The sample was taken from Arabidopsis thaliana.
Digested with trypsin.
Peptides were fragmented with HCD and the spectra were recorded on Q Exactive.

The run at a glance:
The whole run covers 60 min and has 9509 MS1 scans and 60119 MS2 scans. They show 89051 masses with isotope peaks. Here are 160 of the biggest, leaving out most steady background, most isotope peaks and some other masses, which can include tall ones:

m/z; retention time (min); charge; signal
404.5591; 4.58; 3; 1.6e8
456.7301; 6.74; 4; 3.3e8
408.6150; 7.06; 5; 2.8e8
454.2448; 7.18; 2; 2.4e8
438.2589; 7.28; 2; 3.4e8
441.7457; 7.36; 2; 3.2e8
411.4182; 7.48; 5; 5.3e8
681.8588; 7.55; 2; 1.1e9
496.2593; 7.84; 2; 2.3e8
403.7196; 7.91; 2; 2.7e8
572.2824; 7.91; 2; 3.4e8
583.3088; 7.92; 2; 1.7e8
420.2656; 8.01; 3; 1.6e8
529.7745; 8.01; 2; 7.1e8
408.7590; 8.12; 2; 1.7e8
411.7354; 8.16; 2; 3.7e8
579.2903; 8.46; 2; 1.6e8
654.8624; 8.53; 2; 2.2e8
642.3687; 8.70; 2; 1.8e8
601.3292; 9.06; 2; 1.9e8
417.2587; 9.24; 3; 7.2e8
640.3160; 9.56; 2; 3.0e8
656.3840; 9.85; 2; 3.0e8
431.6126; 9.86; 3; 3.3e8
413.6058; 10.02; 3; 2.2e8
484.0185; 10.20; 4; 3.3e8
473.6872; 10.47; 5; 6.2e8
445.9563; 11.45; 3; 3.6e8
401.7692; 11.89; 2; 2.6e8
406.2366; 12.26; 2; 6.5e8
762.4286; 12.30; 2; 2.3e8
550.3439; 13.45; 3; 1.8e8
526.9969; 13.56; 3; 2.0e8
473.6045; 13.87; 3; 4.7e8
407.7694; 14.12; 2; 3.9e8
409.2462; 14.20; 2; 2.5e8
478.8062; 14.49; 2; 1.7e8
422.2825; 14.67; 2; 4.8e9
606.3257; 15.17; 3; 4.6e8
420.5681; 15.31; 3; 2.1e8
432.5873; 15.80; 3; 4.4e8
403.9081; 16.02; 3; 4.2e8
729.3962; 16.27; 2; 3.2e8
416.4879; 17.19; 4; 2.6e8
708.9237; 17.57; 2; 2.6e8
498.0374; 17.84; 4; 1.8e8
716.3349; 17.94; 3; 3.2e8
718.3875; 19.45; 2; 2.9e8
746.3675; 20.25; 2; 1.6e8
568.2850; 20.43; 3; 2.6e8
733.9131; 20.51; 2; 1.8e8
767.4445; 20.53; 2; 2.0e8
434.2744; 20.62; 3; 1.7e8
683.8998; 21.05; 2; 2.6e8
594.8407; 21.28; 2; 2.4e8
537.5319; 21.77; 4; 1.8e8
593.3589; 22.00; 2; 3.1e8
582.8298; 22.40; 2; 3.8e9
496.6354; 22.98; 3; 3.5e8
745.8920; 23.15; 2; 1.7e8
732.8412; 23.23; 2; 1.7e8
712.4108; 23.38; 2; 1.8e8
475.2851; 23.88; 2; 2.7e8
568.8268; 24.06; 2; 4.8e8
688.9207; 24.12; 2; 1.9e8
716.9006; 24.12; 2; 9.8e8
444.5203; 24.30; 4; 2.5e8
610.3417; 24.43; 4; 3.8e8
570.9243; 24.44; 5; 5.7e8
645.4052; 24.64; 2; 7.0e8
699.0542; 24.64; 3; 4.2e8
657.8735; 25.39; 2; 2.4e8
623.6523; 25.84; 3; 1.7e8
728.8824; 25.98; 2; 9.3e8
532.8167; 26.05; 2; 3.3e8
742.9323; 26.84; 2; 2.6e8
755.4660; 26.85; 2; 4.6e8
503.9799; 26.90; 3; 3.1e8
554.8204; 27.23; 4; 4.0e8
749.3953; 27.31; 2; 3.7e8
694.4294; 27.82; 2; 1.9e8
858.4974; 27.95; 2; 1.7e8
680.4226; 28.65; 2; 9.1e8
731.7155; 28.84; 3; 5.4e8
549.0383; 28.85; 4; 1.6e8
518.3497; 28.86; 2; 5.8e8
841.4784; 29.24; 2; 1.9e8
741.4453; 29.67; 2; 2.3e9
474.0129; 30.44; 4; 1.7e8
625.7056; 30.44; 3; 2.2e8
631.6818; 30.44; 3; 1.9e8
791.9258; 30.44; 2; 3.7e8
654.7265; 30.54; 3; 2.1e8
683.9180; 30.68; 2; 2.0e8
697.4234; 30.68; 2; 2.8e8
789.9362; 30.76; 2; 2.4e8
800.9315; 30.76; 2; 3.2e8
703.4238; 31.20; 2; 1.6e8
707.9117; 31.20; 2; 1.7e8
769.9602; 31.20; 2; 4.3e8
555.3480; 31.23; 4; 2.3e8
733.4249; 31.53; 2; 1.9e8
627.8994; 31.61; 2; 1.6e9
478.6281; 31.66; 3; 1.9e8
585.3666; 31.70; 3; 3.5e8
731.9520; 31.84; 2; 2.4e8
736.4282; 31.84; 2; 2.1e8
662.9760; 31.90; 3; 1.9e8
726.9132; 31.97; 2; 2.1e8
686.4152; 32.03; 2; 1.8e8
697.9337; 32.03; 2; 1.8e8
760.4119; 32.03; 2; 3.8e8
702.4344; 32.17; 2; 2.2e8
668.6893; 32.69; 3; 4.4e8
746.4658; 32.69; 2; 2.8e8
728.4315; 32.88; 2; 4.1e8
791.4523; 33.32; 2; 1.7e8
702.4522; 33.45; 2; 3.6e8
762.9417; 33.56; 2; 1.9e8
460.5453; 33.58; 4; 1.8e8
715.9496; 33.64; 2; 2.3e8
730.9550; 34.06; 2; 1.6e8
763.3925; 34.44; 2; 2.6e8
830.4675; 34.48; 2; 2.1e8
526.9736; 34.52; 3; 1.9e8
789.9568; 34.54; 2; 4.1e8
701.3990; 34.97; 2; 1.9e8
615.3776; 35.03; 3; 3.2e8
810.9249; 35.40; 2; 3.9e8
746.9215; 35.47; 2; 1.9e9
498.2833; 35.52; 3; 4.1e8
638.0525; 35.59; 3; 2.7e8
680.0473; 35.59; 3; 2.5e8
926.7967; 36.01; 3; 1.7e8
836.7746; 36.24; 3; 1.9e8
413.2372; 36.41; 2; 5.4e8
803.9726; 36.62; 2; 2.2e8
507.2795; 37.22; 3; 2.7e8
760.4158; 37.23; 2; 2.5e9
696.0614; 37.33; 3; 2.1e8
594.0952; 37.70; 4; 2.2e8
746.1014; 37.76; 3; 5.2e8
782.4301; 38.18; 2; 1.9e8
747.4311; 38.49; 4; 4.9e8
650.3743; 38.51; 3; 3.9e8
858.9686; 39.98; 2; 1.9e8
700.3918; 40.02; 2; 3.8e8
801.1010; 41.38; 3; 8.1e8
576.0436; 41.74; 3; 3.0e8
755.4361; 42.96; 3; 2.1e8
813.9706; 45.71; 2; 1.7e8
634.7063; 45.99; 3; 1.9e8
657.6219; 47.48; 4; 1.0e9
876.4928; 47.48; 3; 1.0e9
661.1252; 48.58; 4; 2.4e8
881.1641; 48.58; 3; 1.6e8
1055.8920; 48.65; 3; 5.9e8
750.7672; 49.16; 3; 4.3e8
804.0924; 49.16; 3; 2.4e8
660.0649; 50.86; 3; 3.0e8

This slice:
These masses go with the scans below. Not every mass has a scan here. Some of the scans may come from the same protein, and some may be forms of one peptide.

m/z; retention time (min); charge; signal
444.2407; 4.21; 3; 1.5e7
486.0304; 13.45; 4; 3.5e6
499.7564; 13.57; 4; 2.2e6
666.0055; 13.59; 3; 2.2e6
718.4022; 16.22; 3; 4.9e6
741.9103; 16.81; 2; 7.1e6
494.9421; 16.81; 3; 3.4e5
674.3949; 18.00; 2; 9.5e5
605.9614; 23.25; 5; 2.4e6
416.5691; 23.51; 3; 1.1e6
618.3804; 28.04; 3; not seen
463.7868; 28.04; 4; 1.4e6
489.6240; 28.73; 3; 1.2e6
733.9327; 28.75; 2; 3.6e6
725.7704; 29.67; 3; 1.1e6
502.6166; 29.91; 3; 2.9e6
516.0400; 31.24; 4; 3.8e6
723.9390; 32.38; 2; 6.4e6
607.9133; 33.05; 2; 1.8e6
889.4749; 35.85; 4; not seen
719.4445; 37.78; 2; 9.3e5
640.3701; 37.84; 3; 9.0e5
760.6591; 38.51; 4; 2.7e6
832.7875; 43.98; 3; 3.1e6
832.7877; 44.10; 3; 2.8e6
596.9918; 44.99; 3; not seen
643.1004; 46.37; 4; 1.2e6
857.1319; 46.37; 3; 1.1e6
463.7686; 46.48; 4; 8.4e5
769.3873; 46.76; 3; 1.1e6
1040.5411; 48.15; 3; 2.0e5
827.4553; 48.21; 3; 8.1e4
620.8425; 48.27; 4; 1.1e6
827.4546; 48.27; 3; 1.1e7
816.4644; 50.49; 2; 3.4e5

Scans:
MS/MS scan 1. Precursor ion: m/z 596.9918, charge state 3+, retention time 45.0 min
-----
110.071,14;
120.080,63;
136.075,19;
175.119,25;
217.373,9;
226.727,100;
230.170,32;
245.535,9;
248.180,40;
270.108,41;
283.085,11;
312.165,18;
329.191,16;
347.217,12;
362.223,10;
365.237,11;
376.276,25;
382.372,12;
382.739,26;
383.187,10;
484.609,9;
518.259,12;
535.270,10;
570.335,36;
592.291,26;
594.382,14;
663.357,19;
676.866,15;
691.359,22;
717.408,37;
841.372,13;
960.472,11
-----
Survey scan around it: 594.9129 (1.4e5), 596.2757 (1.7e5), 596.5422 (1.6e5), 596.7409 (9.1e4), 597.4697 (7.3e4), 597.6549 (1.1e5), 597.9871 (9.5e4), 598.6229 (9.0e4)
Assignment: no peptide assigned

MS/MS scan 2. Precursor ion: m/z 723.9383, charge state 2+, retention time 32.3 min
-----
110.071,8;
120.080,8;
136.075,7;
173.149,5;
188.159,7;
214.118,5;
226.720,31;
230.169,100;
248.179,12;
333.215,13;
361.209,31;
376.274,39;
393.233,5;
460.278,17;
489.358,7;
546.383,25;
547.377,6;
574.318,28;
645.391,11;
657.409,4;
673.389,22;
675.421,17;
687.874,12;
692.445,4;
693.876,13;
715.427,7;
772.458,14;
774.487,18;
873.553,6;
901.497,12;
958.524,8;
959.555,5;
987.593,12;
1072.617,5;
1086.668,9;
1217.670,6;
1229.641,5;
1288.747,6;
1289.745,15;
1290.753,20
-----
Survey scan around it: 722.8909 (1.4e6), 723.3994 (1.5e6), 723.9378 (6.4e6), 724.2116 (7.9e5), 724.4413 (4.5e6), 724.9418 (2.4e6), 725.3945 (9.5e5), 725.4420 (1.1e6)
Assignment: [TMT6plex]-MVNVVEGLK[TMT6plex] (0.99)
From: F10B6.11 (Q9LQV9)
Peak identities: 214.12 int VN, 230.17 cleaved tag, 333.22 a1+, 361.21 b1+, 376.27 y1+, 460.28 b2+, 489.36 y2+, 546.38 y3+, 547.38 y3+ isotope, 574.32 b3+, 645.39 a4+, 657.41 y4-H2O+, 673.39 b4+, 675.42 y4+, 715.43 precursor-NH3++, 772.46 b5+, 774.49 y5+, 873.55 y6+, 901.50 b6+, 958.52 b7+, 987.59 y7+, 1086.67 y8+

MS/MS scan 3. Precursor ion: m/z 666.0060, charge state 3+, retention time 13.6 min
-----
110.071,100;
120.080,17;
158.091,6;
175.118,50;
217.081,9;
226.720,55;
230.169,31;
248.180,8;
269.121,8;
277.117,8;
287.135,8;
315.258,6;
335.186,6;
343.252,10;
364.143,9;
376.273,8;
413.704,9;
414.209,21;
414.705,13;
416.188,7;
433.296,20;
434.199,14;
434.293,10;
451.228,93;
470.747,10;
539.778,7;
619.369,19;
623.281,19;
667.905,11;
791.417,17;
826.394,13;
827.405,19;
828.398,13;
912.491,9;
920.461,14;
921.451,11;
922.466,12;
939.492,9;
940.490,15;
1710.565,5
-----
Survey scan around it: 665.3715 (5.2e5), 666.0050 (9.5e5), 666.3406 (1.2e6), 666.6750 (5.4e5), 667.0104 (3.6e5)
Assignment: [TMT6plex]-IHGC[Carbamidomethyl]ELHEGDWGK[TMT6plex] (0.99)
From: MLP-like protein 43 (MLP43, Q9SSK5)
Peak identities: 110.07 imm. H, 230.17 cleaved tag, 315.26 a1+, 343.25 b1+, 376.27 y1+, 413.70 b5++, 433.30 y2+, 434.29 y2+ isotope, 619.37 y3+, 791.42 y5+, 826.39 b5+, 920.46 y6+, 921.45 y6+ isotope, 922.47 y6+ 2nd isotope, 939.49 b6+

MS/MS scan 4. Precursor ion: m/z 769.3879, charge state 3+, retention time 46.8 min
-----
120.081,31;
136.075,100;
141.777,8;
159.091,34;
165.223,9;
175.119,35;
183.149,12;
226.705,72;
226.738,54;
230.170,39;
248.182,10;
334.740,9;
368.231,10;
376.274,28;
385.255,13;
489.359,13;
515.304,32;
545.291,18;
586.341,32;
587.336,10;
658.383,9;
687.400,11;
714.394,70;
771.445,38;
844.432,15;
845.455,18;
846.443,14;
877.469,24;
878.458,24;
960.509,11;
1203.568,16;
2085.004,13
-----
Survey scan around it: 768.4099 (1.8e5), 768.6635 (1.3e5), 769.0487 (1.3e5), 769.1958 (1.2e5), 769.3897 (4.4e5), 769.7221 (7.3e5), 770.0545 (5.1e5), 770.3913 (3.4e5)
Assignment: [TMT6plex]-DVAAQYVQGWDWIC[Carbamidomethyl]PIR (0.99)
From: Mannosylglycoprotein endo-beta-mannosidase (EBM, Q75W54)
Peak identities: 136.08 imm. Y, 159.09 imm. W, 175.12 y1+, 230.17 cleaved tag, 368.23 y3-NH3+, 385.26 y3+, 515.30 b3+, 545.29 y4+, 586.34 b4+, 587.34 b4+ isotope, 658.38 y5+, 714.39 b5+, 844.43 y6+, 877.47 b6+, 878.46 b6+ isotope

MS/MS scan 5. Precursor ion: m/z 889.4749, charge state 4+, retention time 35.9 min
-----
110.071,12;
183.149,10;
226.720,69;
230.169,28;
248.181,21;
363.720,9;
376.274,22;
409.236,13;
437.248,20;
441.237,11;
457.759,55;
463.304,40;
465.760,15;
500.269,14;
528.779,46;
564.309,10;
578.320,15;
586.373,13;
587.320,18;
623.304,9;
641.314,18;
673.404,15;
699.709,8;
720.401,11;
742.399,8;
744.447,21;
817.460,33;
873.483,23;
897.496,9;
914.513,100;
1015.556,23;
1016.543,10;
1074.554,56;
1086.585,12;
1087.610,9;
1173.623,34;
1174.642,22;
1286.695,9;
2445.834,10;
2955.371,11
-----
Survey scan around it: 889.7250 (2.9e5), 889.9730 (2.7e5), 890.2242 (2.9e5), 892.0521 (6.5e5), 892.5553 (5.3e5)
Assignment: [TMT6plex]-ISGVSAEGSGVIVEGSAPITEEAVATPPAADSK[TMT6plex] (0.90)
From: Elongation factor 1-delta 1 (At1g30230, P48006)
Peak identities: 230.17 cleaved tag, 376.27 y1+, 409.24 y6++, 441.24 int PITE, 457.76 y7++, 463.30 y2+, 586.37 b4+, 641.31 int PITEEA, 673.40 b5+, 720.40 y5+, 744.45 b6+, 817.46 y6+, 873.48 b7+, 914.51 y7+, 1015.56 y8+, 1016.54 y8+ isotope, 1074.55 b10+, 1086.59 y9+, 1173.62 b11+, 1174.64 b11+ isotope, 1286.70 b12+

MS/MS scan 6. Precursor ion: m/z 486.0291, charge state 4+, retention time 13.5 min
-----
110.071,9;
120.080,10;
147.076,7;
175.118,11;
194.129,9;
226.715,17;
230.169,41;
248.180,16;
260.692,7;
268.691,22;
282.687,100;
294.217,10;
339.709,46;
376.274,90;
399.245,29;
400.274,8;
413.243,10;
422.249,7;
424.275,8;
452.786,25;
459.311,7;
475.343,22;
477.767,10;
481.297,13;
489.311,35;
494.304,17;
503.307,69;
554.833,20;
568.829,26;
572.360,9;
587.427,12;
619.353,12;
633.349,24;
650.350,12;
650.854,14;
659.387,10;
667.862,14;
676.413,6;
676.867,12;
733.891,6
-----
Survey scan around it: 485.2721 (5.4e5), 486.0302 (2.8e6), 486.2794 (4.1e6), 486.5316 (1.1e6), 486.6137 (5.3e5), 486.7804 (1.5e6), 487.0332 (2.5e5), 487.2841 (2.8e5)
Assignment: [TMT6plex]-K[TMT6plex]PYGTMESNVK[TMT6plex] (0.99)
From: Peptidyl-prolyl cis-trans isomerase CYP37, chloroplastic (CYP37, P82869)
Peak identities: 230.17 cleaved tag, 294.22 b1++, 376.27 y1+, 424.28 b3++, 452.79 b4++, 475.34 y2+, 494.30 b5-H2O++, 503.31 b5++, 568.83 b6++, 572.36 y3-NH3+, 587.43 b1+, 633.35 b7++, 659.39 y4-NH3+, 667.86 b8-H2O++, 676.41 y4+, 676.87 b8++, 733.89 b9++

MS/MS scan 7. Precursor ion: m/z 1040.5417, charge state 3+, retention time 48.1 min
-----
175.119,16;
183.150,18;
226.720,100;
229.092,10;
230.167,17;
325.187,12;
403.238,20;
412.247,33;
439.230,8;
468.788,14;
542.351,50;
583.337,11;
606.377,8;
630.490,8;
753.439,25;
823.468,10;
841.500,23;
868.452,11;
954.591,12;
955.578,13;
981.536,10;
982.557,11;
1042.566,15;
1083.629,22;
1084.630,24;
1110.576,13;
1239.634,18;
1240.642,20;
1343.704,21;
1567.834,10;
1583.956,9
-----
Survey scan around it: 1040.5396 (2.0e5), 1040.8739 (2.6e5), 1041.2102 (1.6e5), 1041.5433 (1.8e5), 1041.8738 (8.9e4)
Assignment: [TMT6plex]-IAQPTTLEMEPINNVEELDAVLSHAR (0.90)
From: Thioredoxin-like 3-1, chloroplastic (WCRKC1, Q9FG36)
Peak identities: 175.12 y1+, 229.09 int NN, 230.17 cleaved tag, 325.19 int PIN, 439.23 int PINN, 542.35 b3+, 583.34 y5+, 753.44 y7+, 841.50 b6+, 868.45 y8+, 954.59 b7+, 955.58 b7+ isotope, 981.54 y9+, 1083.63 b8+, 1084.63 b8+ isotope, 1110.58 y10+, 1239.63 y11+, 1240.64 y11+ isotope, 1343.70 b10+

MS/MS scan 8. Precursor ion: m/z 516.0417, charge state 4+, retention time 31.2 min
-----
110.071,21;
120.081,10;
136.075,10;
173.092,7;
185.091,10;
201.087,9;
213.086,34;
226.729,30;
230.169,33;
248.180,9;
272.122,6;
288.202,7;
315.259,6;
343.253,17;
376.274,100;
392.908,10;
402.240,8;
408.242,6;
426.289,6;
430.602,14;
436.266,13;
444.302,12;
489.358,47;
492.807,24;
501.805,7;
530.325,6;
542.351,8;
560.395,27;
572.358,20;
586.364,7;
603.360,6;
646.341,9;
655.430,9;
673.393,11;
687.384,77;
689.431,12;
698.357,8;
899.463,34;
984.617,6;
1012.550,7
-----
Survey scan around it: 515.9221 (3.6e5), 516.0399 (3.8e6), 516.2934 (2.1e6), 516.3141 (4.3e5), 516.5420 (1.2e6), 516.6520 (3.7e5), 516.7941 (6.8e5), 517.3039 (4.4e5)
Assignment: [TMT6plex]-ITAGDPDLSTTAEALK[TMT6plex] (0.99)
From: Tryptophan synthase alpha chain, chloroplastic (TSA1, Q42529)
Peak identities: 173.09 int TA, 185.09 int DP-CO, 201.09 int AE, 213.09 int DP, 230.17 cleaved tag, 272.12 int AEA, 315.26 a1+, 343.25 b1+, 376.27 y1+, 426.29 b2-H2O+, 444.30 b2+, 489.36 y2+, 560.40 y3+, 572.36 b4+, 687.38 b5+, 689.43 y4+, 899.46 b7+, 1012.55 b8+

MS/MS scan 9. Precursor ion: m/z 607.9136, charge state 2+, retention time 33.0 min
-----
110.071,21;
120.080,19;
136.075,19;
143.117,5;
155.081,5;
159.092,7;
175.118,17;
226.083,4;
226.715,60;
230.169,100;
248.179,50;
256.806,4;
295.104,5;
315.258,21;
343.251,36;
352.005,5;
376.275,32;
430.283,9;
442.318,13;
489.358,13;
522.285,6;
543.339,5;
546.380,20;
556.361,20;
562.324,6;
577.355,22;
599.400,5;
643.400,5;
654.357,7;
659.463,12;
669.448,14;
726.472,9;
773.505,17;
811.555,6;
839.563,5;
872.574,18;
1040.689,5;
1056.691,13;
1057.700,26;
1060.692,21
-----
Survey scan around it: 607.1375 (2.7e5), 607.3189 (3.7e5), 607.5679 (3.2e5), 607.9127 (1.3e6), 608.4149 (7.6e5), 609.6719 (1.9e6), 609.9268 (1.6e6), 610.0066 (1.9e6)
Assignment: [TMT6plex]-LVNLGLK[TMT6plex] (0.95)
From: WD repeat-containing protein PCN (PCN, Q8RXU6)
Peak identities: 230.17 cleaved tag, 315.26 a1+, 343.25 b1+, 376.28 y1+, 442.32 b2+, 489.36 y2+, 546.38 y3+, 556.36 b3+, 599.40 precursor-NH3++, 659.46 y4+, 669.45 b4+, 726.47 b5+, 773.51 y5+, 872.57 y6+

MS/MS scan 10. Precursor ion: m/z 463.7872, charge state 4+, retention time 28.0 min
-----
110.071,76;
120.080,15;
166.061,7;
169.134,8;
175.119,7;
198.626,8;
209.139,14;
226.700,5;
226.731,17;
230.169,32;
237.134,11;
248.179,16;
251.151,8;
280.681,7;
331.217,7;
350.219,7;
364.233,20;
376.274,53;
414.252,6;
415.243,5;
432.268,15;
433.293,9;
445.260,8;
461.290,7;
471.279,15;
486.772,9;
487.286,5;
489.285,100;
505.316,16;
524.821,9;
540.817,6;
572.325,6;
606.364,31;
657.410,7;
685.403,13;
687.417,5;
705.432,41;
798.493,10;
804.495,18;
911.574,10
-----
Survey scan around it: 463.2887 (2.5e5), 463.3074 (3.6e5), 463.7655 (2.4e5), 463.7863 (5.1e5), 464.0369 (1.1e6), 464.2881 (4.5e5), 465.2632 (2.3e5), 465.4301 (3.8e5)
Assignment: [TMT6plex]-TTGPVLIHVVTEK[TMT6plex] (0.99)
From: 1-deoxy-D-xylulose-5-phosphate synthase, chloroplastic (DXS, Q38854)
Peak identities: 110.07 imm. H, 209.14 int HV-CO, 230.17 cleaved tag, 237.13 int HV, 251.15 int IH, 331.22 b1+, 350.22 int IHV, 364.23 int LIH, 376.27 y1+, 414.25 b2-H2O+, 432.27 b2+, 461.29 a3+, 471.28 y6++, 489.29 b3+, 505.32 y2+, 524.82 b8++, 606.36 y3+, 657.41 a5+, 685.40 b5+, 687.42 y4-H2O+, 705.43 y4+, 798.49 b6+, 804.50 y5+, 911.57 b7+

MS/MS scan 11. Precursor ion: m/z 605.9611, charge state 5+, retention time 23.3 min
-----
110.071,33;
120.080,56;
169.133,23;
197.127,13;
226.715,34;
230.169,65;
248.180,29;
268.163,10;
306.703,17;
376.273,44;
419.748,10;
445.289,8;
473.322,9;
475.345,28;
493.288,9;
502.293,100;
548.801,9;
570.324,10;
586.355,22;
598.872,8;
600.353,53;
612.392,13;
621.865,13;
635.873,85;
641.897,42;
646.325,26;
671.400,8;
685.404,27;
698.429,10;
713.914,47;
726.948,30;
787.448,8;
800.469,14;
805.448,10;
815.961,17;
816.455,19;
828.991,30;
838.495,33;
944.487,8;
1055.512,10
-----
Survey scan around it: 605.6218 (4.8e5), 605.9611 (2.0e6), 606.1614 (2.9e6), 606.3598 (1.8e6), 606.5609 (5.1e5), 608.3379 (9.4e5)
Assignment: [TMT6plex]-EATDK[TMT6plex]PVAVGFGISK[TMT6plex]PEHVK[TMT6plex] (0.99)
From: Tryptophan synthase alpha chain, chloroplastic (TSA1, Q42529)
Peak identities: 110.07 imm. H, 120.08 imm. F, 169.13 int PV-CO, 197.13 int PV, 230.17 cleaved tag, 268.16 int PVA, 306.70 y3++, 376.27 y1+, 419.75 y5++, 445.29 int SK[TMT6plex], 475.35 y2+, 493.29 b5-H2O++, 502.29 b5++, 600.35 b7++, 612.39 y3+, 635.87 b8++, 641.90 y7++, 646.33 b4+, 685.40 b9++, 698.43 y8++, 713.91 b10++, 726.95 y9++, 787.45 b11++, 800.47 y10++, 815.96 b12++, 816.46 b12++ isotope, 828.99 y11++, 838.50 y5+

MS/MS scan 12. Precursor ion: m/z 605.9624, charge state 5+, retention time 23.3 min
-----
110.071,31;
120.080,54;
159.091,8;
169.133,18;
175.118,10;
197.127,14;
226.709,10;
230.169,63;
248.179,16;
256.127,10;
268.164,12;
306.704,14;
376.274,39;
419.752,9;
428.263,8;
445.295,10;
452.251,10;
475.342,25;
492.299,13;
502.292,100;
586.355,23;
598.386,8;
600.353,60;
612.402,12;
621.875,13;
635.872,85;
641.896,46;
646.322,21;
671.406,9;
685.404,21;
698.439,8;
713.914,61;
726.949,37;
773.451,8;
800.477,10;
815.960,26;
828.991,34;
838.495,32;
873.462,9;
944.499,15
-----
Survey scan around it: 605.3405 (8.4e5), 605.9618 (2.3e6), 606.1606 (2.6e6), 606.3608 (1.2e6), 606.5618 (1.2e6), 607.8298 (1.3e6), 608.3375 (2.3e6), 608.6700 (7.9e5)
Same precursor as scan 11 and at about the same time. The peaks in common include scan 11's y3++, y5+, y5++, y7++, y8++, y9++, y10++ and y11++.
Assignment: [TMT6plex]-EATDK[TMT6plex]PVAVGFGISK[TMT6plex]PEHVK[TMT6plex] (0.99)
From: Tryptophan synthase alpha chain, chloroplastic (TSA1, Q42529)
Peak identities: 110.07 imm. H, 120.08 imm. F, 169.13 int PV-CO, 197.13 int PV, 230.17 cleaved tag, 268.16 int PVA, 306.70 y3++, 376.27 y1+, 419.75 y5++, 428.26 y7+++, 445.30 int SK[TMT6plex], 475.34 y2+, 502.29 b5++, 600.35 b7++, 612.40 y3+, 635.87 b8++, 641.90 y7++, 646.32 b4+, 685.40 b9++, 698.44 y8++, 713.91 b10++, 726.95 y9++, 800.48 y10++, 815.96 b12++, 828.99 y11++, 838.50 y5+

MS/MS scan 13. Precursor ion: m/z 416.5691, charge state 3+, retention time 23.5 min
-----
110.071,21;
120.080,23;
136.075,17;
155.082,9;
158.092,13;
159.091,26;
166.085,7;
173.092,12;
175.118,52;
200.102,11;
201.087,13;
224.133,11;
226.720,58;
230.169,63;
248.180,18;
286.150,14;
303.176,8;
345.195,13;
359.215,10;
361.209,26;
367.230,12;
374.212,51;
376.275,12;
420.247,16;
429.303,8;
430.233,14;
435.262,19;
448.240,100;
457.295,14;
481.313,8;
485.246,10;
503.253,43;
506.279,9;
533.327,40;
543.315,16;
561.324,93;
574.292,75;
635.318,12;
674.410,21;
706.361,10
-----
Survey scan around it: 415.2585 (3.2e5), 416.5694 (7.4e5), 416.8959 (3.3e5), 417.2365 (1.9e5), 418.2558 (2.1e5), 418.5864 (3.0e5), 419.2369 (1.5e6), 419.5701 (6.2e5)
Assignment: [TMT6plex]-MSLLAEAQR (0.99)
From: Large ribosomal subunit protein uL4z (RPL4A, Q9SF40)
Peak identities: 158.09 y1-NH3+, 173.09 int AE-CO, 175.12 y1+, 200.10 int AQ, 201.09 int AE, 230.17 cleaved tag, 286.15 y2-NH3+, 303.18 y2+, 361.21 b1+, 374.21 y3+, 420.25 a2+, 430.23 b2-H2O+, 448.24 b2+, 485.25 y4-H2O+, 503.25 y4+, 533.33 a3+, 543.32 b3-H2O+, 561.32 b3+, 574.29 y5+, 674.41 b4+

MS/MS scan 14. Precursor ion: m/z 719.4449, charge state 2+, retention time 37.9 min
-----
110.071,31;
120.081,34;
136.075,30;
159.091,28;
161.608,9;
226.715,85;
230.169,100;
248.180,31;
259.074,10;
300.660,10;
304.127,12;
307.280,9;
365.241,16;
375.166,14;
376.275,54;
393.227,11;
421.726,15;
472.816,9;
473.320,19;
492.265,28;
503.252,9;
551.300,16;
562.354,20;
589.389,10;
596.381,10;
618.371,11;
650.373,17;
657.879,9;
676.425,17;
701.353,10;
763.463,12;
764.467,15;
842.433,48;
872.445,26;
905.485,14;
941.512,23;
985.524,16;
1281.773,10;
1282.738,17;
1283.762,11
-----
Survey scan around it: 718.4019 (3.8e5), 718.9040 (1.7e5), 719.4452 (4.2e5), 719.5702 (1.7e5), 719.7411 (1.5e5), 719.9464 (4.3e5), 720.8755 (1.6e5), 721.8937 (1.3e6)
Assignment: [TMT6plex]-YTGVLIWK[TMT6plex] (0.99)
From: Mannosylglycoprotein endo-beta-mannosidase (EBM, Q75W54)
Peak identities: 136.08 imm. Y, 159.09 imm. W, 230.17 cleaved tag, 365.24 a1+, 376.28 y1+, 393.23 b1+, 472.82 y6++, 551.30 b3+, 562.35 y2+, 650.37 b4+, 763.46 b5+

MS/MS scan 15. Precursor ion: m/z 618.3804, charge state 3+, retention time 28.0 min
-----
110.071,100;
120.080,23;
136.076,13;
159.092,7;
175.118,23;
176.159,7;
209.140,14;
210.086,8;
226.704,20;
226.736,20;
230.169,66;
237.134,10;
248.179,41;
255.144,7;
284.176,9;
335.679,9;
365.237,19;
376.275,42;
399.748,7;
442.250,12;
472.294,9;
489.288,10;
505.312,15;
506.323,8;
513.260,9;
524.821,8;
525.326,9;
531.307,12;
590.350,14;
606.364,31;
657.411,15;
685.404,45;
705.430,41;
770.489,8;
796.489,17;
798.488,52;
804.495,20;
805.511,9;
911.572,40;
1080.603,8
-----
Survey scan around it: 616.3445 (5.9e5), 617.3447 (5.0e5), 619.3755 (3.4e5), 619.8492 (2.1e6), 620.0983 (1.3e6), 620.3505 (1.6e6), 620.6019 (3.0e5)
Assignment: [TMT6plex]-TTGPVLIHVVTEK[TMT6plex] selected as M+1 (0.99)
From: 1-deoxy-D-xylulose-5-phosphate synthase, chloroplastic (DXS, Q38854)
Peak identities: 110.07 imm. H, 209.14 int HV-CO, 230.17 cleaved tag, 237.13 int HV, 376.28 y1+, 489.29 b3+, 505.31 y2+, 506.32 y2+ isotope, 524.82 b8++, 525.33 b8++ isotope, 606.36 y3+, 657.41 a5+, 685.40 b5+, 705.43 y4+, 770.49 a6+, 798.49 b6+, 804.50 y5+, 805.51 y5+ isotope, 911.57 b7+

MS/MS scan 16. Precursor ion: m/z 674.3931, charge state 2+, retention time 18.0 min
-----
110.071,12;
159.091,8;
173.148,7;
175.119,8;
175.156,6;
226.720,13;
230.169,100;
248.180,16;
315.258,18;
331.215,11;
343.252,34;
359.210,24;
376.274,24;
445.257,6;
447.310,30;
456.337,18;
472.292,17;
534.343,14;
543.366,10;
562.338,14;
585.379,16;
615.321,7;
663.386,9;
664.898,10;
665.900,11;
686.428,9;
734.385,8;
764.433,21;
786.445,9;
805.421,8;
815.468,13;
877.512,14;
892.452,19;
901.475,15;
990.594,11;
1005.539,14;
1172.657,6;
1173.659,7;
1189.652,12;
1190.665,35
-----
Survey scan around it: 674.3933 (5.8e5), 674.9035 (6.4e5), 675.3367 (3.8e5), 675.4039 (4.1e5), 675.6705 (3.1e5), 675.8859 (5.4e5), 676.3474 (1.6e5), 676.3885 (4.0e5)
Assignment: [TMT6plex]-LISAGDDAK[TMT6plex] (0.99)
From: WD repeat-containing protein PCN (PCN, Q8RXU6)
Peak identities: 230.17 cleaved tag, 315.26 a1+, 343.25 b1+, 376.27 y1+, 447.31 y2+, 456.34 b2+, 543.37 b3+, 562.34 y3+, 734.39 y5+, 786.45 b6+, 805.42 y6+, 892.45 y7+, 901.48 b7+, 1005.54 y8+

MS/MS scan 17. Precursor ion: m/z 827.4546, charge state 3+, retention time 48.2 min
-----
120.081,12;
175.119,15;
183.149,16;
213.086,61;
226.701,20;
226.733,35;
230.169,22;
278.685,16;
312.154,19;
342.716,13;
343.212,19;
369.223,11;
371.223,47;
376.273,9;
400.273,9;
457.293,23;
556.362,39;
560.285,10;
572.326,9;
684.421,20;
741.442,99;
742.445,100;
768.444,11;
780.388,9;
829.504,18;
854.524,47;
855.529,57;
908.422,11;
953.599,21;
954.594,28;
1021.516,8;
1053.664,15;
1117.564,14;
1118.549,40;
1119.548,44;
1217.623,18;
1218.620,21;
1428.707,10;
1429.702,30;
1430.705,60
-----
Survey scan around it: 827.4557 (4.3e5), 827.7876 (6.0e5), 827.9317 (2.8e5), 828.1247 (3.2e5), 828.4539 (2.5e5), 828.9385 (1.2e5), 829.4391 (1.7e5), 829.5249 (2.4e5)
Assignment: [TMT6plex]-AVGVQGLVVPDVPLEETEMLR (0.99)
From: Tryptophan synthase alpha chain, chloroplastic (TSA1, Q42529)
Peak identities: 175.12 y1+, 230.17 cleaved tag, 312.15 int VPD, 400.27 b2+, 457.29 b3+, 556.36 b4+, 684.42 b5+, 741.44 b6+, 854.52 b7+, 953.60 b8+, 1117.56 y9+, 1428.71 y12+

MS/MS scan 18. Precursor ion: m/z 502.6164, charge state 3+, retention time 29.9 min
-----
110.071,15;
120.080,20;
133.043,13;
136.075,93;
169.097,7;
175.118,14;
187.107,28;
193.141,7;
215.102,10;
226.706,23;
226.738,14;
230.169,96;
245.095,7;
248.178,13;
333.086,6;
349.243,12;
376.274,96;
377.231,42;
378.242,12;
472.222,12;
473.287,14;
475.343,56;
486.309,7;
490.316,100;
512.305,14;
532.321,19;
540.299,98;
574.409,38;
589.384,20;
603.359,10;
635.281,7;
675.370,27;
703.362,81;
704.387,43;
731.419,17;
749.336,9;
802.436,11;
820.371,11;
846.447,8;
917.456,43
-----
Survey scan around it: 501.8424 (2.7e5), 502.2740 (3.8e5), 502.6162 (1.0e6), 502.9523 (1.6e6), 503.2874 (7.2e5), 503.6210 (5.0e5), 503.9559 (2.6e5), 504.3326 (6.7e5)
Assignment: [TMT6plex]-FYYVDVNK[TMT6plex] (0.99)
From: Thioredoxin-like 3-1, chloroplastic (WCRKC1, Q9FG36)
Peak identities: 120.08 imm. F, 136.08 imm. Y, 187.11 int VD-CO, 215.10 int VD, 230.17 cleaved tag, 349.24 a1+, 376.27 y1+, 473.29 y2-NH3+, 490.32 y2+, 512.31 a2+, 540.30 b2+, 589.38 y3+, 675.37 a3+, 703.36 b3+, 802.44 b4+, 917.46 b5+

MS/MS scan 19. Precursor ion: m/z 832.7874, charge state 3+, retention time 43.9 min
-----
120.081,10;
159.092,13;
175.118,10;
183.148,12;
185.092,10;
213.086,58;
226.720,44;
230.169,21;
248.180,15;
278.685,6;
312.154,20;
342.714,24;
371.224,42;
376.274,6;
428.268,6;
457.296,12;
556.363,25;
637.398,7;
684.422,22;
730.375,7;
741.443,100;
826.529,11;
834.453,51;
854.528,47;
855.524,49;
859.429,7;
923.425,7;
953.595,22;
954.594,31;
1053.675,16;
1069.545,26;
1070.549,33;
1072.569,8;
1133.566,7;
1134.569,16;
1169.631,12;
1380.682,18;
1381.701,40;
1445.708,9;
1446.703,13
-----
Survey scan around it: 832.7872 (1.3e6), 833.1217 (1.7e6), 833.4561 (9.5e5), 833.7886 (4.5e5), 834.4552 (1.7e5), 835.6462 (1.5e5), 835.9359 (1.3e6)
Against scan 17, the neutral mass is about 16.00 Da heavier. Recurring here: scan 17's b3+, b4+, b5+, b6+, b7+, b8+ and y1+.
Assignment: [TMT6plex]-AVGVQGLVVPDVPLEETEM[Oxidation]LR (0.90)
From: Tryptophan synthase alpha chain, chloroplastic (TSA1, Q42529)
Peak identities: 175.12 y1+, 230.17 cleaved tag, 312.15 int VPD, 457.30 b3+, 556.36 b4+, 684.42 b5+, 730.38 y6-CH4SO+, 741.44 b6+, 826.53 a7+, 854.53 b7+, 855.52 b7+ isotope, 953.60 b8+, 1069.55 y9-CH4SO+, 1070.55 y9-CH4SO+ isotope, 1380.68 y12-CH4SO+

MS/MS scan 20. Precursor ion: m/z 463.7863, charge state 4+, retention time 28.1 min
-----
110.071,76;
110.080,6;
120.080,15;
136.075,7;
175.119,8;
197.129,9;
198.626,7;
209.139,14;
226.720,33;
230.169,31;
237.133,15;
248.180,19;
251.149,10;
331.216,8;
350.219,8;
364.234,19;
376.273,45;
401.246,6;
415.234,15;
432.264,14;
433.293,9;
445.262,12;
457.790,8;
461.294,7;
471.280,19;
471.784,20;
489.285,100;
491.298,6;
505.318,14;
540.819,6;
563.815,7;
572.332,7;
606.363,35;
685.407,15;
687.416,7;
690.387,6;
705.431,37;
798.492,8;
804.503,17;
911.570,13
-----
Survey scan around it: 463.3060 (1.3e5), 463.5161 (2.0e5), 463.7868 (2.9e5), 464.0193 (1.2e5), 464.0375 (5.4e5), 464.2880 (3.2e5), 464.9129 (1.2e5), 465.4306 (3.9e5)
Same precursor as scan 10 and at about the same time. The peaks in common include that scan's b6+, b7+, y1+, y2+, y3+, y4+, y5+ and y6++.
Assignment: [TMT6plex]-TTGPVLIHVVTEK[TMT6plex] (0.99)
From: 1-deoxy-D-xylulose-5-phosphate synthase, chloroplastic (DXS, Q38854)
Peak identities: 110.07 imm. H, 197.13 int PV, 209.14 int HV-CO, 230.17 cleaved tag, 237.13 int HV, 251.15 int IH, 331.22 b1+, 350.22 int IHV, 364.23 int LIH, 376.27 y1+, 432.26 b2+, 461.29 a3+, 471.28 y6++, 471.78 y6++ isotope, 489.29 b3+, 505.32 y2+, 606.36 y3+, 685.41 b5+, 687.42 y4-H2O+, 705.43 y4+, 798.49 b6+, 804.50 y5+, 911.57 b7+

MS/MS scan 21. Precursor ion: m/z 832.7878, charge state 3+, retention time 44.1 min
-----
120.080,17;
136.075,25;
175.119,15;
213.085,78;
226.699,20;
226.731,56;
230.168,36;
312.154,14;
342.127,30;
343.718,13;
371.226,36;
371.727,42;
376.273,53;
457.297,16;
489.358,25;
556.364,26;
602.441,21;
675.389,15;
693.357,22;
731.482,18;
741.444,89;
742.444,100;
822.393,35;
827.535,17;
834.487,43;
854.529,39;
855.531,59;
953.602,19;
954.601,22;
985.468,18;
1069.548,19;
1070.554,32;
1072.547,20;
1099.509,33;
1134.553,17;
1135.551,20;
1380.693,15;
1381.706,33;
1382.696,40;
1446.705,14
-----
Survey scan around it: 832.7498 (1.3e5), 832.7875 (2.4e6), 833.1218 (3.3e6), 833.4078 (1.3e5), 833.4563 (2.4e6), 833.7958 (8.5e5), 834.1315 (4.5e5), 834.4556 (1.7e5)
Same precursor as scan 19 and at about the same time. The peaks in common include scan 19's b3+, b4+, b6+, b7+, b8+ and y1+.
Assignment: [TMT6plex]-AVGVQGLVVPDVPLEETEM[Oxidation]LR (0.90)
From: Tryptophan synthase alpha chain, chloroplastic (TSA1, Q42529)
Peak identities: 175.12 y1+, 230.17 cleaved tag, 457.30 b3+, 556.36 b4+, 741.44 b6+, 854.53 b7+, 953.60 b8+, 954.60 b8+ isotope, 1069.55 y9-CH4SO+, 1380.69 y12-CH4SO+

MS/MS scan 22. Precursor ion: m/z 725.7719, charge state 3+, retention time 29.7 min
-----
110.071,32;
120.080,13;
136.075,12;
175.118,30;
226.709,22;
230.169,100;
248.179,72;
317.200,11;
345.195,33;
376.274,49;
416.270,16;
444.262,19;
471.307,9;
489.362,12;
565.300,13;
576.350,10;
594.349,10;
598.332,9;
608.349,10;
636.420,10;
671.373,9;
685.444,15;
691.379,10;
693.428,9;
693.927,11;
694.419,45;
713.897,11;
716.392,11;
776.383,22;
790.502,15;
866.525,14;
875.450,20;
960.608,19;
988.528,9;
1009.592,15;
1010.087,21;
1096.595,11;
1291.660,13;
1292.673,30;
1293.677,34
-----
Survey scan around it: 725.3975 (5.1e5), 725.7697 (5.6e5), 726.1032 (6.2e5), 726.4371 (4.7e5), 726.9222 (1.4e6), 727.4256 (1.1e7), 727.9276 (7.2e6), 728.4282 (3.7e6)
Assignment: [TMT6plex]-DVPTSEK[TMT6plex]PNLFIK[TMT6plex] (0.99)
From: Serine/threonine protein phosphatase 2A 59 kDa regulatory subunit B' gamma isoform (B'GAMMA, Q8RW96)
Peak identities: 120.08 imm. F, 230.17 cleaved tag, 317.20 a1+, 345.20 b1+, 376.27 y1+, 416.27 a2+, 444.26 b2+, 489.36 y2+, 608.35 b7++, 636.42 y3+, 713.90 b9++, 866.53 y11++, 960.61 y6+

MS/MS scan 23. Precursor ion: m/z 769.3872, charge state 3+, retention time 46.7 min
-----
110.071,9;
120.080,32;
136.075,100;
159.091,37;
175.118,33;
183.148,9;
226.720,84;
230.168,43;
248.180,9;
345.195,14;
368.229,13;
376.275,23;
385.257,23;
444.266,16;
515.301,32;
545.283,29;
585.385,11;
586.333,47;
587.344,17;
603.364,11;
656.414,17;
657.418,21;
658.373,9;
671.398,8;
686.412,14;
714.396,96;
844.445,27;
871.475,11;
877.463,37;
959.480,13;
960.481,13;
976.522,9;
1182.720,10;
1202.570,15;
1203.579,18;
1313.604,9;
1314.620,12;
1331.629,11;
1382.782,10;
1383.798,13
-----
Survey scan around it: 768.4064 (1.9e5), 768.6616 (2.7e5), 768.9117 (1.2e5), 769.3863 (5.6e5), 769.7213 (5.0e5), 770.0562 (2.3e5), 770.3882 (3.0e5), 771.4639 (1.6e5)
The same precursor as scan 4 and at about the same time. Shared peaks include scan 4's b4+, b5+, b6+, y1+, y3+, y4+, y5+ and y6+.
Assignment: [TMT6plex]-DVAAQYVQGWDWIC[Carbamidomethyl]PIR (0.99)
From: Mannosylglycoprotein endo-beta-mannosidase (EBM, Q75W54)
Peak identities: 136.08 imm. Y, 159.09 imm. W, 175.12 y1+, 230.17 cleaved tag, 345.20 b1+, 368.23 y3-NH3+, 385.26 y3+, 444.27 b2+, 515.30 b3+, 545.28 y4+, 586.33 b4+, 587.34 b4+ isotope, 658.37 y5+, 714.40 b5+, 844.45 y6+, 877.46 b6+, 959.48 y7+, 960.48 y7+ isotope, 976.52 b7+, 1202.57 y9+, 1203.58 y9+ isotope, 1313.60 y10-NH3+, 1314.62 y10-NH3+ isotope

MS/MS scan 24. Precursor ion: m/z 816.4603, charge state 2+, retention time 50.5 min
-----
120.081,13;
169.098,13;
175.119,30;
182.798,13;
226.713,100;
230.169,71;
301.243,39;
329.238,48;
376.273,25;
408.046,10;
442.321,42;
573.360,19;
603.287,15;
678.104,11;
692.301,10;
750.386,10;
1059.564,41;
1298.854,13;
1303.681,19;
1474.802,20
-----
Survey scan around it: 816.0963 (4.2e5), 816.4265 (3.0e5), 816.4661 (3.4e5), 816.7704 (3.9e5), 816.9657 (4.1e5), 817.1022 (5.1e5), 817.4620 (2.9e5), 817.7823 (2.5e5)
Assignment: [TMT6plex]-VIMPIVFPAMER (0.99)
From: Serine/threonine protein phosphatase 2A 59 kDa regulatory subunit B' gamma isoform (B'GAMMA, Q8RW96)
Peak identities: 120.08 imm. F, 169.10 int PA, 175.12 y1+, 230.17 cleaved tag, 301.24 a1+, 329.24 b1+, 442.32 b2+, 573.36 b3+, 603.29 y5+, 1059.56 y9+, 1303.68 y11+

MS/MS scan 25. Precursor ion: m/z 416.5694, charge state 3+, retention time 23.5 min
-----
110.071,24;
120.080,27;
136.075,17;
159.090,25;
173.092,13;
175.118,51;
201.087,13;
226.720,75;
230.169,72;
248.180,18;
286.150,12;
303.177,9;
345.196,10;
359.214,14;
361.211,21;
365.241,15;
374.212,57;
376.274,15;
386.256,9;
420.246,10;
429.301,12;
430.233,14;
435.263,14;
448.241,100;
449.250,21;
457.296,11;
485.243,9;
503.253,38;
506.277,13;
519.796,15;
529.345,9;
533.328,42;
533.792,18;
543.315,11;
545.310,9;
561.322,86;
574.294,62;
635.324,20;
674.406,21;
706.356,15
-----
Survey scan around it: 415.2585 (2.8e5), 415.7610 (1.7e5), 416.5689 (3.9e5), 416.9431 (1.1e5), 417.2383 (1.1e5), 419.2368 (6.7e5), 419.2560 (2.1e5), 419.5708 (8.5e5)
The same precursor as scan 13 and at about the same time. Shared peaks include scan 13's b2+, b3+, b4+, y1+, y2+, y3+, y4+ and y5+.
Assignment: [TMT6plex]-MSLLAEAQR (0.99)
From: Large ribosomal subunit protein uL4z (RPL4A, Q9SF40)
Peak identities: 173.09 int AE-CO, 175.12 y1+, 201.09 int AE, 230.17 cleaved tag, 286.15 y2-NH3+, 303.18 y2+, 361.21 b1+, 374.21 y3+, 420.25 a2+, 430.23 b2-H2O+, 448.24 b2+, 449.25 b2+ isotope, 485.24 y4-H2O+, 503.25 y4+, 533.33 a3+, 543.32 b3-H2O+, 561.32 b3+, 574.29 y5+, 674.41 b4+

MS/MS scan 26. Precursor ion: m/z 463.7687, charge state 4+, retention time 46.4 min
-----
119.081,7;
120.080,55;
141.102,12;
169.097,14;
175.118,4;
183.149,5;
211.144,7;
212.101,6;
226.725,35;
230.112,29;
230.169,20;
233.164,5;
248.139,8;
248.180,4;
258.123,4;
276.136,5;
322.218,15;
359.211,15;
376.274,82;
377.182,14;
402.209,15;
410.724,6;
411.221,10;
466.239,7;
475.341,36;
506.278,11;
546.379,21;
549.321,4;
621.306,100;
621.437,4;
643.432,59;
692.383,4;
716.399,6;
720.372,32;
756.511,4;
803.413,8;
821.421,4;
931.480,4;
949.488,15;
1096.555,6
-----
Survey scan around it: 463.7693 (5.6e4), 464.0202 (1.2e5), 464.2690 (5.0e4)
Assignment: [TMT6plex]-EFDVTQFIPAVK[TMT6plex] (0.99)
From: Galactokinase (GAL1, Q9SEE5)
Peak identities: 120.08 imm. F, 141.10 int PA-CO, 169.10 int PA, 183.15 int IP-CO, 211.14 int IP, 212.10 int TQ-H2O, 230.11 int TQ, 230.17 cleaved tag, 248.14 int QF-CO, 276.14 int QF, 322.22 y4++, 359.21 b1+, 376.27 y1+, 377.18 int TQF, 475.34 y2+, 506.28 b2+, 546.38 y3+, 621.31 b3+, 643.43 y4+, 692.38 a4+, 720.37 b4+, 756.51 y5+, 803.41 b5-H2O+, 821.42 b5+, 1096.56 b7+

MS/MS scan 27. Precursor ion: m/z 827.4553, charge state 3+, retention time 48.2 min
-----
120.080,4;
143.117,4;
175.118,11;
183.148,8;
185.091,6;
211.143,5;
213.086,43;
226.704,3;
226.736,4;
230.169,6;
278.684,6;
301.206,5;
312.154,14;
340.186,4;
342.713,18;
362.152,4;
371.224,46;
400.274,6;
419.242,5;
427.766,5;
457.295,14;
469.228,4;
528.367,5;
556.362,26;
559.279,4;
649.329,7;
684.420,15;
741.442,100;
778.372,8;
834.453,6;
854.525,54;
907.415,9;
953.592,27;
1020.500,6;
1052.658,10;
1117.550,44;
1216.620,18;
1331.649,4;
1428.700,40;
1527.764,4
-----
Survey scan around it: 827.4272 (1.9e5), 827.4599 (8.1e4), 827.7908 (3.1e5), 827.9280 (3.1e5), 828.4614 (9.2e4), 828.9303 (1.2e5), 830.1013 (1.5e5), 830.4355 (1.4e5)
Same precursor as scan 17 and at about the same time. Shared peaks include that scan's b4+, b5+, b6+, b7+, b8+, y1+, y9+ and y12+.
Assignment: [TMT6plex]-AVGVQGLVVPDVPLEETEMLR (0.99)
From: Tryptophan synthase alpha chain, chloroplastic (TSA1, Q42529)
Peak identities: 175.12 y1+, 183.15 int PL-CO, 185.09 int PD-CO, 211.14 int PL, 213.09 int PD, 230.17 cleaved tag, 301.21 b1+, 312.15 int VPD, 340.19 int PLE, 400.27 b2+, 419.24 y3+, 457.30 b3+, 469.23 int PLEE, 528.37 a4+, 556.36 b4+, 559.28 y9++, 649.33 y5+, 684.42 b5+, 741.44 b6+, 778.37 y6+, 854.53 b7+, 907.42 y7+, 953.59 b8+, 1020.50 y8+, 1052.66 b9+, 1117.55 y9+, 1216.62 y10+, 1331.65 y11+, 1428.70 y12+, 1527.76 y13+

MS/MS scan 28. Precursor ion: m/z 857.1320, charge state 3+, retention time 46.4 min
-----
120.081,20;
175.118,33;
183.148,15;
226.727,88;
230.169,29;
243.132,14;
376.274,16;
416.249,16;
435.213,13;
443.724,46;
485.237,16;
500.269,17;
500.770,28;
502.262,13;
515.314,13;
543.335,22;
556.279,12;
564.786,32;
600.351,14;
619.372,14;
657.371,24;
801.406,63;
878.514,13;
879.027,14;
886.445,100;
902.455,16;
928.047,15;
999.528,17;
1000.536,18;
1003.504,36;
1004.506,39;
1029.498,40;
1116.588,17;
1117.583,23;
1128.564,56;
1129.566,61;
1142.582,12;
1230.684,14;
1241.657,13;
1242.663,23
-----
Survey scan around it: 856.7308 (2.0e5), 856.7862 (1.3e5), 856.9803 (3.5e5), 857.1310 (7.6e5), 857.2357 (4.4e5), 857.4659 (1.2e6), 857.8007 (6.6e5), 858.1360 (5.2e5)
Assignment: [TMT6plex]-EALNNDIELVLLTTPTTPTER (0.99)
From: Tryptophan synthase alpha chain, chloroplastic (TSA1, Q42529)
Peak identities: 175.12 y1+, 230.17 cleaved tag, 485.24 y4-NH3+, 502.26 y4+, 543.34 b3+, 657.37 b4+, 801.41 y7+, 886.45 b6+, 902.46 y8+, 999.53 b7+, 1000.54 b7+ isotope, 1003.50 y9+, 1004.51 y9+ isotope, 1116.59 y10+, 1117.58 y10+ isotope, 1128.56 b8+, 1129.57 b8+ isotope, 1241.66 b9+

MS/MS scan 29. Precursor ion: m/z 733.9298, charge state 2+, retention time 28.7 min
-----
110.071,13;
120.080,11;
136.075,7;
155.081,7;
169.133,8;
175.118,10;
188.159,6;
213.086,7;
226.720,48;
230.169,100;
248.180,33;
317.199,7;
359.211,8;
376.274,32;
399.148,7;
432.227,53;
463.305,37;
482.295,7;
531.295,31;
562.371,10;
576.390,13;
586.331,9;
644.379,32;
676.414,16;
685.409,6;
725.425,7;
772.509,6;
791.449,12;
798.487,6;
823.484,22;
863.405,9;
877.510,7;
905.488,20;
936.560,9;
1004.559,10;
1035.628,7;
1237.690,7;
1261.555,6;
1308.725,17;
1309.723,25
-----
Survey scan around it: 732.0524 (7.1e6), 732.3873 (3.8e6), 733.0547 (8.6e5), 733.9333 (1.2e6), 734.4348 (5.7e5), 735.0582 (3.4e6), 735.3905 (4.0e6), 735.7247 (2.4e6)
Assignment: [TMT6plex]-SDVIFNVSK[TMT6plex] (0.99)
From: 1-deoxy-D-xylulose-5-phosphate synthase, chloroplastic (DXS, Q38854)
Peak identities: 120.08 imm. F, 230.17 cleaved tag, 317.20 b1+, 376.27 y1+, 432.23 b2+, 463.31 y2+, 531.30 b3+, 562.37 y3+, 644.38 b4+, 676.41 y4+, 725.43 precursor-NH3++, 791.45 b5+, 823.48 y5+, 905.49 b6+, 936.56 y6+, 1004.56 b7+, 1035.63 y7+

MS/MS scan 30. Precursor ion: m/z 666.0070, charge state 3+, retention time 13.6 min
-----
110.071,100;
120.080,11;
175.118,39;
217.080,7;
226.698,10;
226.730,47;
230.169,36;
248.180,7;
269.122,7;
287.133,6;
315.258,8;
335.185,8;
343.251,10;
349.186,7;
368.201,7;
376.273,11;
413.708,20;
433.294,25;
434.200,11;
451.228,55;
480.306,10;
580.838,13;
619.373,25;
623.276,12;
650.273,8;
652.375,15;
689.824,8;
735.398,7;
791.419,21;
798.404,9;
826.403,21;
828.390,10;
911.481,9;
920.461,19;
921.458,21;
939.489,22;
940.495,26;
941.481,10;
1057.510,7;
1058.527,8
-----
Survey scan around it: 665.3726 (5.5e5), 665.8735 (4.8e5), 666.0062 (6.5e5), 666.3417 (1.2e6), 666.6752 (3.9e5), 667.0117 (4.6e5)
The same precursor as scan 3 and at about the same time. The peaks in common include that scan's b5+, b5++, b6+, y1+, y2+, y3+, y5+ and y6+.
Assignment: [TMT6plex]-IHGC[Carbamidomethyl]ELHEGDWGK[TMT6plex] (0.99)
From: MLP-like protein 43 (MLP43, Q9SSK5)
Peak identities: 110.07 imm. H, 230.17 cleaved tag, 315.26 a1+, 343.25 b1+, 349.19 b4++, 376.27 y1+, 413.71 b5++, 433.29 y2+, 480.31 b2+, 619.37 y3+, 791.42 y5+, 798.40 a5+, 826.40 b5+, 911.48 a6+, 920.46 y6+, 921.46 y6+ isotope, 939.49 b6+, 940.50 b6+ isotope, 1057.51 y7+, 1058.53 b7-H2O+

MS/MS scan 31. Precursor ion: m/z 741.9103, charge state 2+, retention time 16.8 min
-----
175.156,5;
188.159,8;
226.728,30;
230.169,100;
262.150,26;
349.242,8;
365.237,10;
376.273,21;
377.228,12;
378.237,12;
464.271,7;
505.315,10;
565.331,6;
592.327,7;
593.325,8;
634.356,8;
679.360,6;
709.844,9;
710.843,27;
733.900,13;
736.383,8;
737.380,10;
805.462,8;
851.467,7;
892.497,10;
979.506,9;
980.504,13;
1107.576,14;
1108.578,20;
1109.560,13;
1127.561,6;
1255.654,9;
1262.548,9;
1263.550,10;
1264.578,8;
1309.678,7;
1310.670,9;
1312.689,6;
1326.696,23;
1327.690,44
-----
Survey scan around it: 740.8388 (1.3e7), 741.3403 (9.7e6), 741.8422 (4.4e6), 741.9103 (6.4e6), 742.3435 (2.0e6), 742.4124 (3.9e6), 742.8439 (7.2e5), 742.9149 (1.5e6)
Assignment: [TMT6plex]-FSQSGIEEK[TMT6plex] (0.99)
From: Histidine biosynthesis bifunctional protein hisIE, chloroplastic (HISN2, O82768)
Peak identities: 230.17 cleaved tag, 349.24 a1+, 376.27 y1+, 377.23 b1+, 464.27 b2+, 505.32 y2+, 592.33 b3+, 634.36 y3+, 679.36 b4+, 736.38 b5+, 1107.58 b8+

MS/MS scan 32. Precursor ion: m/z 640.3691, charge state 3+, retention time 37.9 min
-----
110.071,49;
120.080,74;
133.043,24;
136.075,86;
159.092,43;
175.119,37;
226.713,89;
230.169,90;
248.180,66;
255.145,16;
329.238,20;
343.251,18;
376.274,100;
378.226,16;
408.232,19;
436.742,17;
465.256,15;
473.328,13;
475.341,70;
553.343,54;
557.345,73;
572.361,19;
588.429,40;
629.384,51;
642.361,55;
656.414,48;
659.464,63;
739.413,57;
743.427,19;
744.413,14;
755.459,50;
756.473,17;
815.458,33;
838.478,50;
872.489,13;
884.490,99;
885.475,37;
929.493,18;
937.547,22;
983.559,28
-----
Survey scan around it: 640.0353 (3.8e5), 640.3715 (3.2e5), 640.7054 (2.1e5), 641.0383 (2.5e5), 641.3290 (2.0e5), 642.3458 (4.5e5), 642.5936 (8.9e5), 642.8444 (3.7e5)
Assignment: [TMT6plex]-LTGAGWGGC[Carbamidomethyl]AVALVK[TMT6plex] selected as M+1 (0.99)
From: Galactokinase (GAL1, Q9SEE5)
Peak identities: 133.04 imm. C(cam), 159.09 imm. W, 230.17 cleaved tag, 343.25 b1+, 376.27 y1+, 473.33 a3+, 475.34 y2+, 572.36 b4+, 588.43 y3+, 629.38 b5+, 659.46 y4+, 815.46 b6+, 872.49 b7+, 929.49 b8+

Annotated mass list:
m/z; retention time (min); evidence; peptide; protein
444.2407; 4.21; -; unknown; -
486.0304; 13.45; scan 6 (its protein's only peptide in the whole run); [TMT6plex]-K[TMT6plex]PYGTMESNVK[TMT6plex]; CYP37 (rests on one peptide)
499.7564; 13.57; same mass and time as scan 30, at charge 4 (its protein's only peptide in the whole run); [TMT6plex]-IHGC[Carbamidomethyl]ELHEGDWGK[TMT6plex]; MLP43 (rests on one peptide)
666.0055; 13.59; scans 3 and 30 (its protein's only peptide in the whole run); [TMT6plex]-IHGC[Carbamidomethyl]ELHEGDWGK[TMT6plex]; MLP43 (rests on one peptide)
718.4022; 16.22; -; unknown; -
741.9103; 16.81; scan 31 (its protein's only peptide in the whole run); [TMT6plex]-FSQSGIEEK[TMT6plex]; HISN2 (rests on one peptide)
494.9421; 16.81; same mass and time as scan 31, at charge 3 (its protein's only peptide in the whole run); [TMT6plex]-FSQSGIEEK[TMT6plex]; HISN2 (rests on one peptide)
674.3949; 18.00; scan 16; [TMT6plex]-LISAGDDAK[TMT6plex]; PCN
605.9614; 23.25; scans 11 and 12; [TMT6plex]-EATDK[TMT6plex]PVAVGFGISK[TMT6plex]PEHVK[TMT6plex]; TSA1
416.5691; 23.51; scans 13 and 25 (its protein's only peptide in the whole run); [TMT6plex]-MSLLAEAQR; RPL4A (rests on one peptide)
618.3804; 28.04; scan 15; [TMT6plex]-TTGPVLIHVVTEK[TMT6plex] selected as M+1; DXS
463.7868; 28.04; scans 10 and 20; [TMT6plex]-TTGPVLIHVVTEK[TMT6plex]; DXS
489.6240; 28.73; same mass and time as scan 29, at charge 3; [TMT6plex]-SDVIFNVSK[TMT6plex]; DXS
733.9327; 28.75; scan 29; [TMT6plex]-SDVIFNVSK[TMT6plex]; DXS
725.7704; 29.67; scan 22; [TMT6plex]-DVPTSEK[TMT6plex]PNLFIK[TMT6plex]; B'GAMMA
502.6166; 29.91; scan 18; [TMT6plex]-FYYVDVNK[TMT6plex]; WCRKC1
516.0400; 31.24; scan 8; [TMT6plex]-ITAGDPDLSTTAEALK[TMT6plex]; TSA1
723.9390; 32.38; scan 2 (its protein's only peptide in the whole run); [TMT6plex]-MVNVVEGLK[TMT6plex]; F10B6.11 (Q9LQV9) (rests on one peptide)
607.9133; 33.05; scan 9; [TMT6plex]-LVNLGLK[TMT6plex]; PCN
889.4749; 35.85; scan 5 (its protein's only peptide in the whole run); [TMT6plex]-ISGVSAEGSGVIVEGSAPITEEAVATPPAADSK[TMT6plex]; At1g30230 (rests on one peptide)
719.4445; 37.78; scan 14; [TMT6plex]-YTGVLIWK[TMT6plex]; EBM
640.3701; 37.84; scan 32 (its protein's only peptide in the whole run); [TMT6plex]-LTGAGWGGC[Carbamidomethyl]AVALVK[TMT6plex] selected as M+1; GAL1 (rests on one peptide)
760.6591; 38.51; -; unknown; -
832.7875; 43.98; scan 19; [TMT6plex]-AVGVQGLVVPDVPLEETEM[Oxidation]LR; TSA1
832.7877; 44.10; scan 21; [TMT6plex]-AVGVQGLVVPDVPLEETEM[Oxidation]LR; TSA1
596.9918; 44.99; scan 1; unknown; -
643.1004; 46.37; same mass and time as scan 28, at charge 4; [TMT6plex]-EALNNDIELVLLTTPTTPTER; TSA1
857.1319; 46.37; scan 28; [TMT6plex]-EALNNDIELVLLTTPTTPTER; TSA1
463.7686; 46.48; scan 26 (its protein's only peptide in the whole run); [TMT6plex]-EFDVTQFIPAVK[TMT6plex]; GAL1 (rests on one peptide)
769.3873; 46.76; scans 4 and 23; [TMT6plex]-DVAAQYVQGWDWIC[Carbamidomethyl]PIR; EBM
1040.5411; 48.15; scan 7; [TMT6plex]-IAQPTTLEMEPINNVEELDAVLSHAR; WCRKC1
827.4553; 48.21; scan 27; [TMT6plex]-AVGVQGLVVPDVPLEETEMLR; TSA1
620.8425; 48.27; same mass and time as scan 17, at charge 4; [TMT6plex]-AVGVQGLVVPDVPLEETEMLR; TSA1
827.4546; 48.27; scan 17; [TMT6plex]-AVGVQGLVVPDVPLEETEMLR; TSA1
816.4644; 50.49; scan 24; [TMT6plex]-VIMPIVFPAMER; B'GAMMA

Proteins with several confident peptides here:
- Scans 4, 14 and 23: 2 peptides of Mannosylglycoprotein endo-beta-mannosidase (EBM, Q75W54). These scans cover residues 175-191 and 648-655 of its 944 residues.
- Scans 7 and 18: 2 peptides of Thioredoxin-like 3-1, chloroplastic (WCRKC1, Q9FG36). These scans cover residues 90-115 and 153-160 of its 210 residues.
- Scans 8, 11, 12, 17, 19, 21, 27 and 28: 4 peptides of Tryptophan synthase alpha chain, chloroplastic (TSA1, Q42529). These scans cover residues 70-85, 166-186, 188-208 and 248-267 of its 312 residues.
- Scans 9 and 16: 2 peptides of WD repeat-containing protein PCN (PCN, Q8RXU6). These scans cover residues 399-407 and 737-743 of its 815 residues.
- Scans 10, 15, 20 and 29: 2 peptides of 1-deoxy-D-xylulose-5-phosphate synthase, chloroplastic (DXS, Q38854). These scans cover residues 103-111 and 352-364 of its 717 residues.
- Scans 22 and 24: 2 peptides of Serine/threonine protein phosphatase 2A 59 kDa regulatory subunit B' gamma isoform (B'GAMMA, Q8RW96). These scans cover residues 87-99 and 421-432 of its 522 residues.
- Scans 26 and 32: 2 peptides of Galactokinase (GAL1, Q9SEE5). These scans cover residues 434-460 of its 496 residues.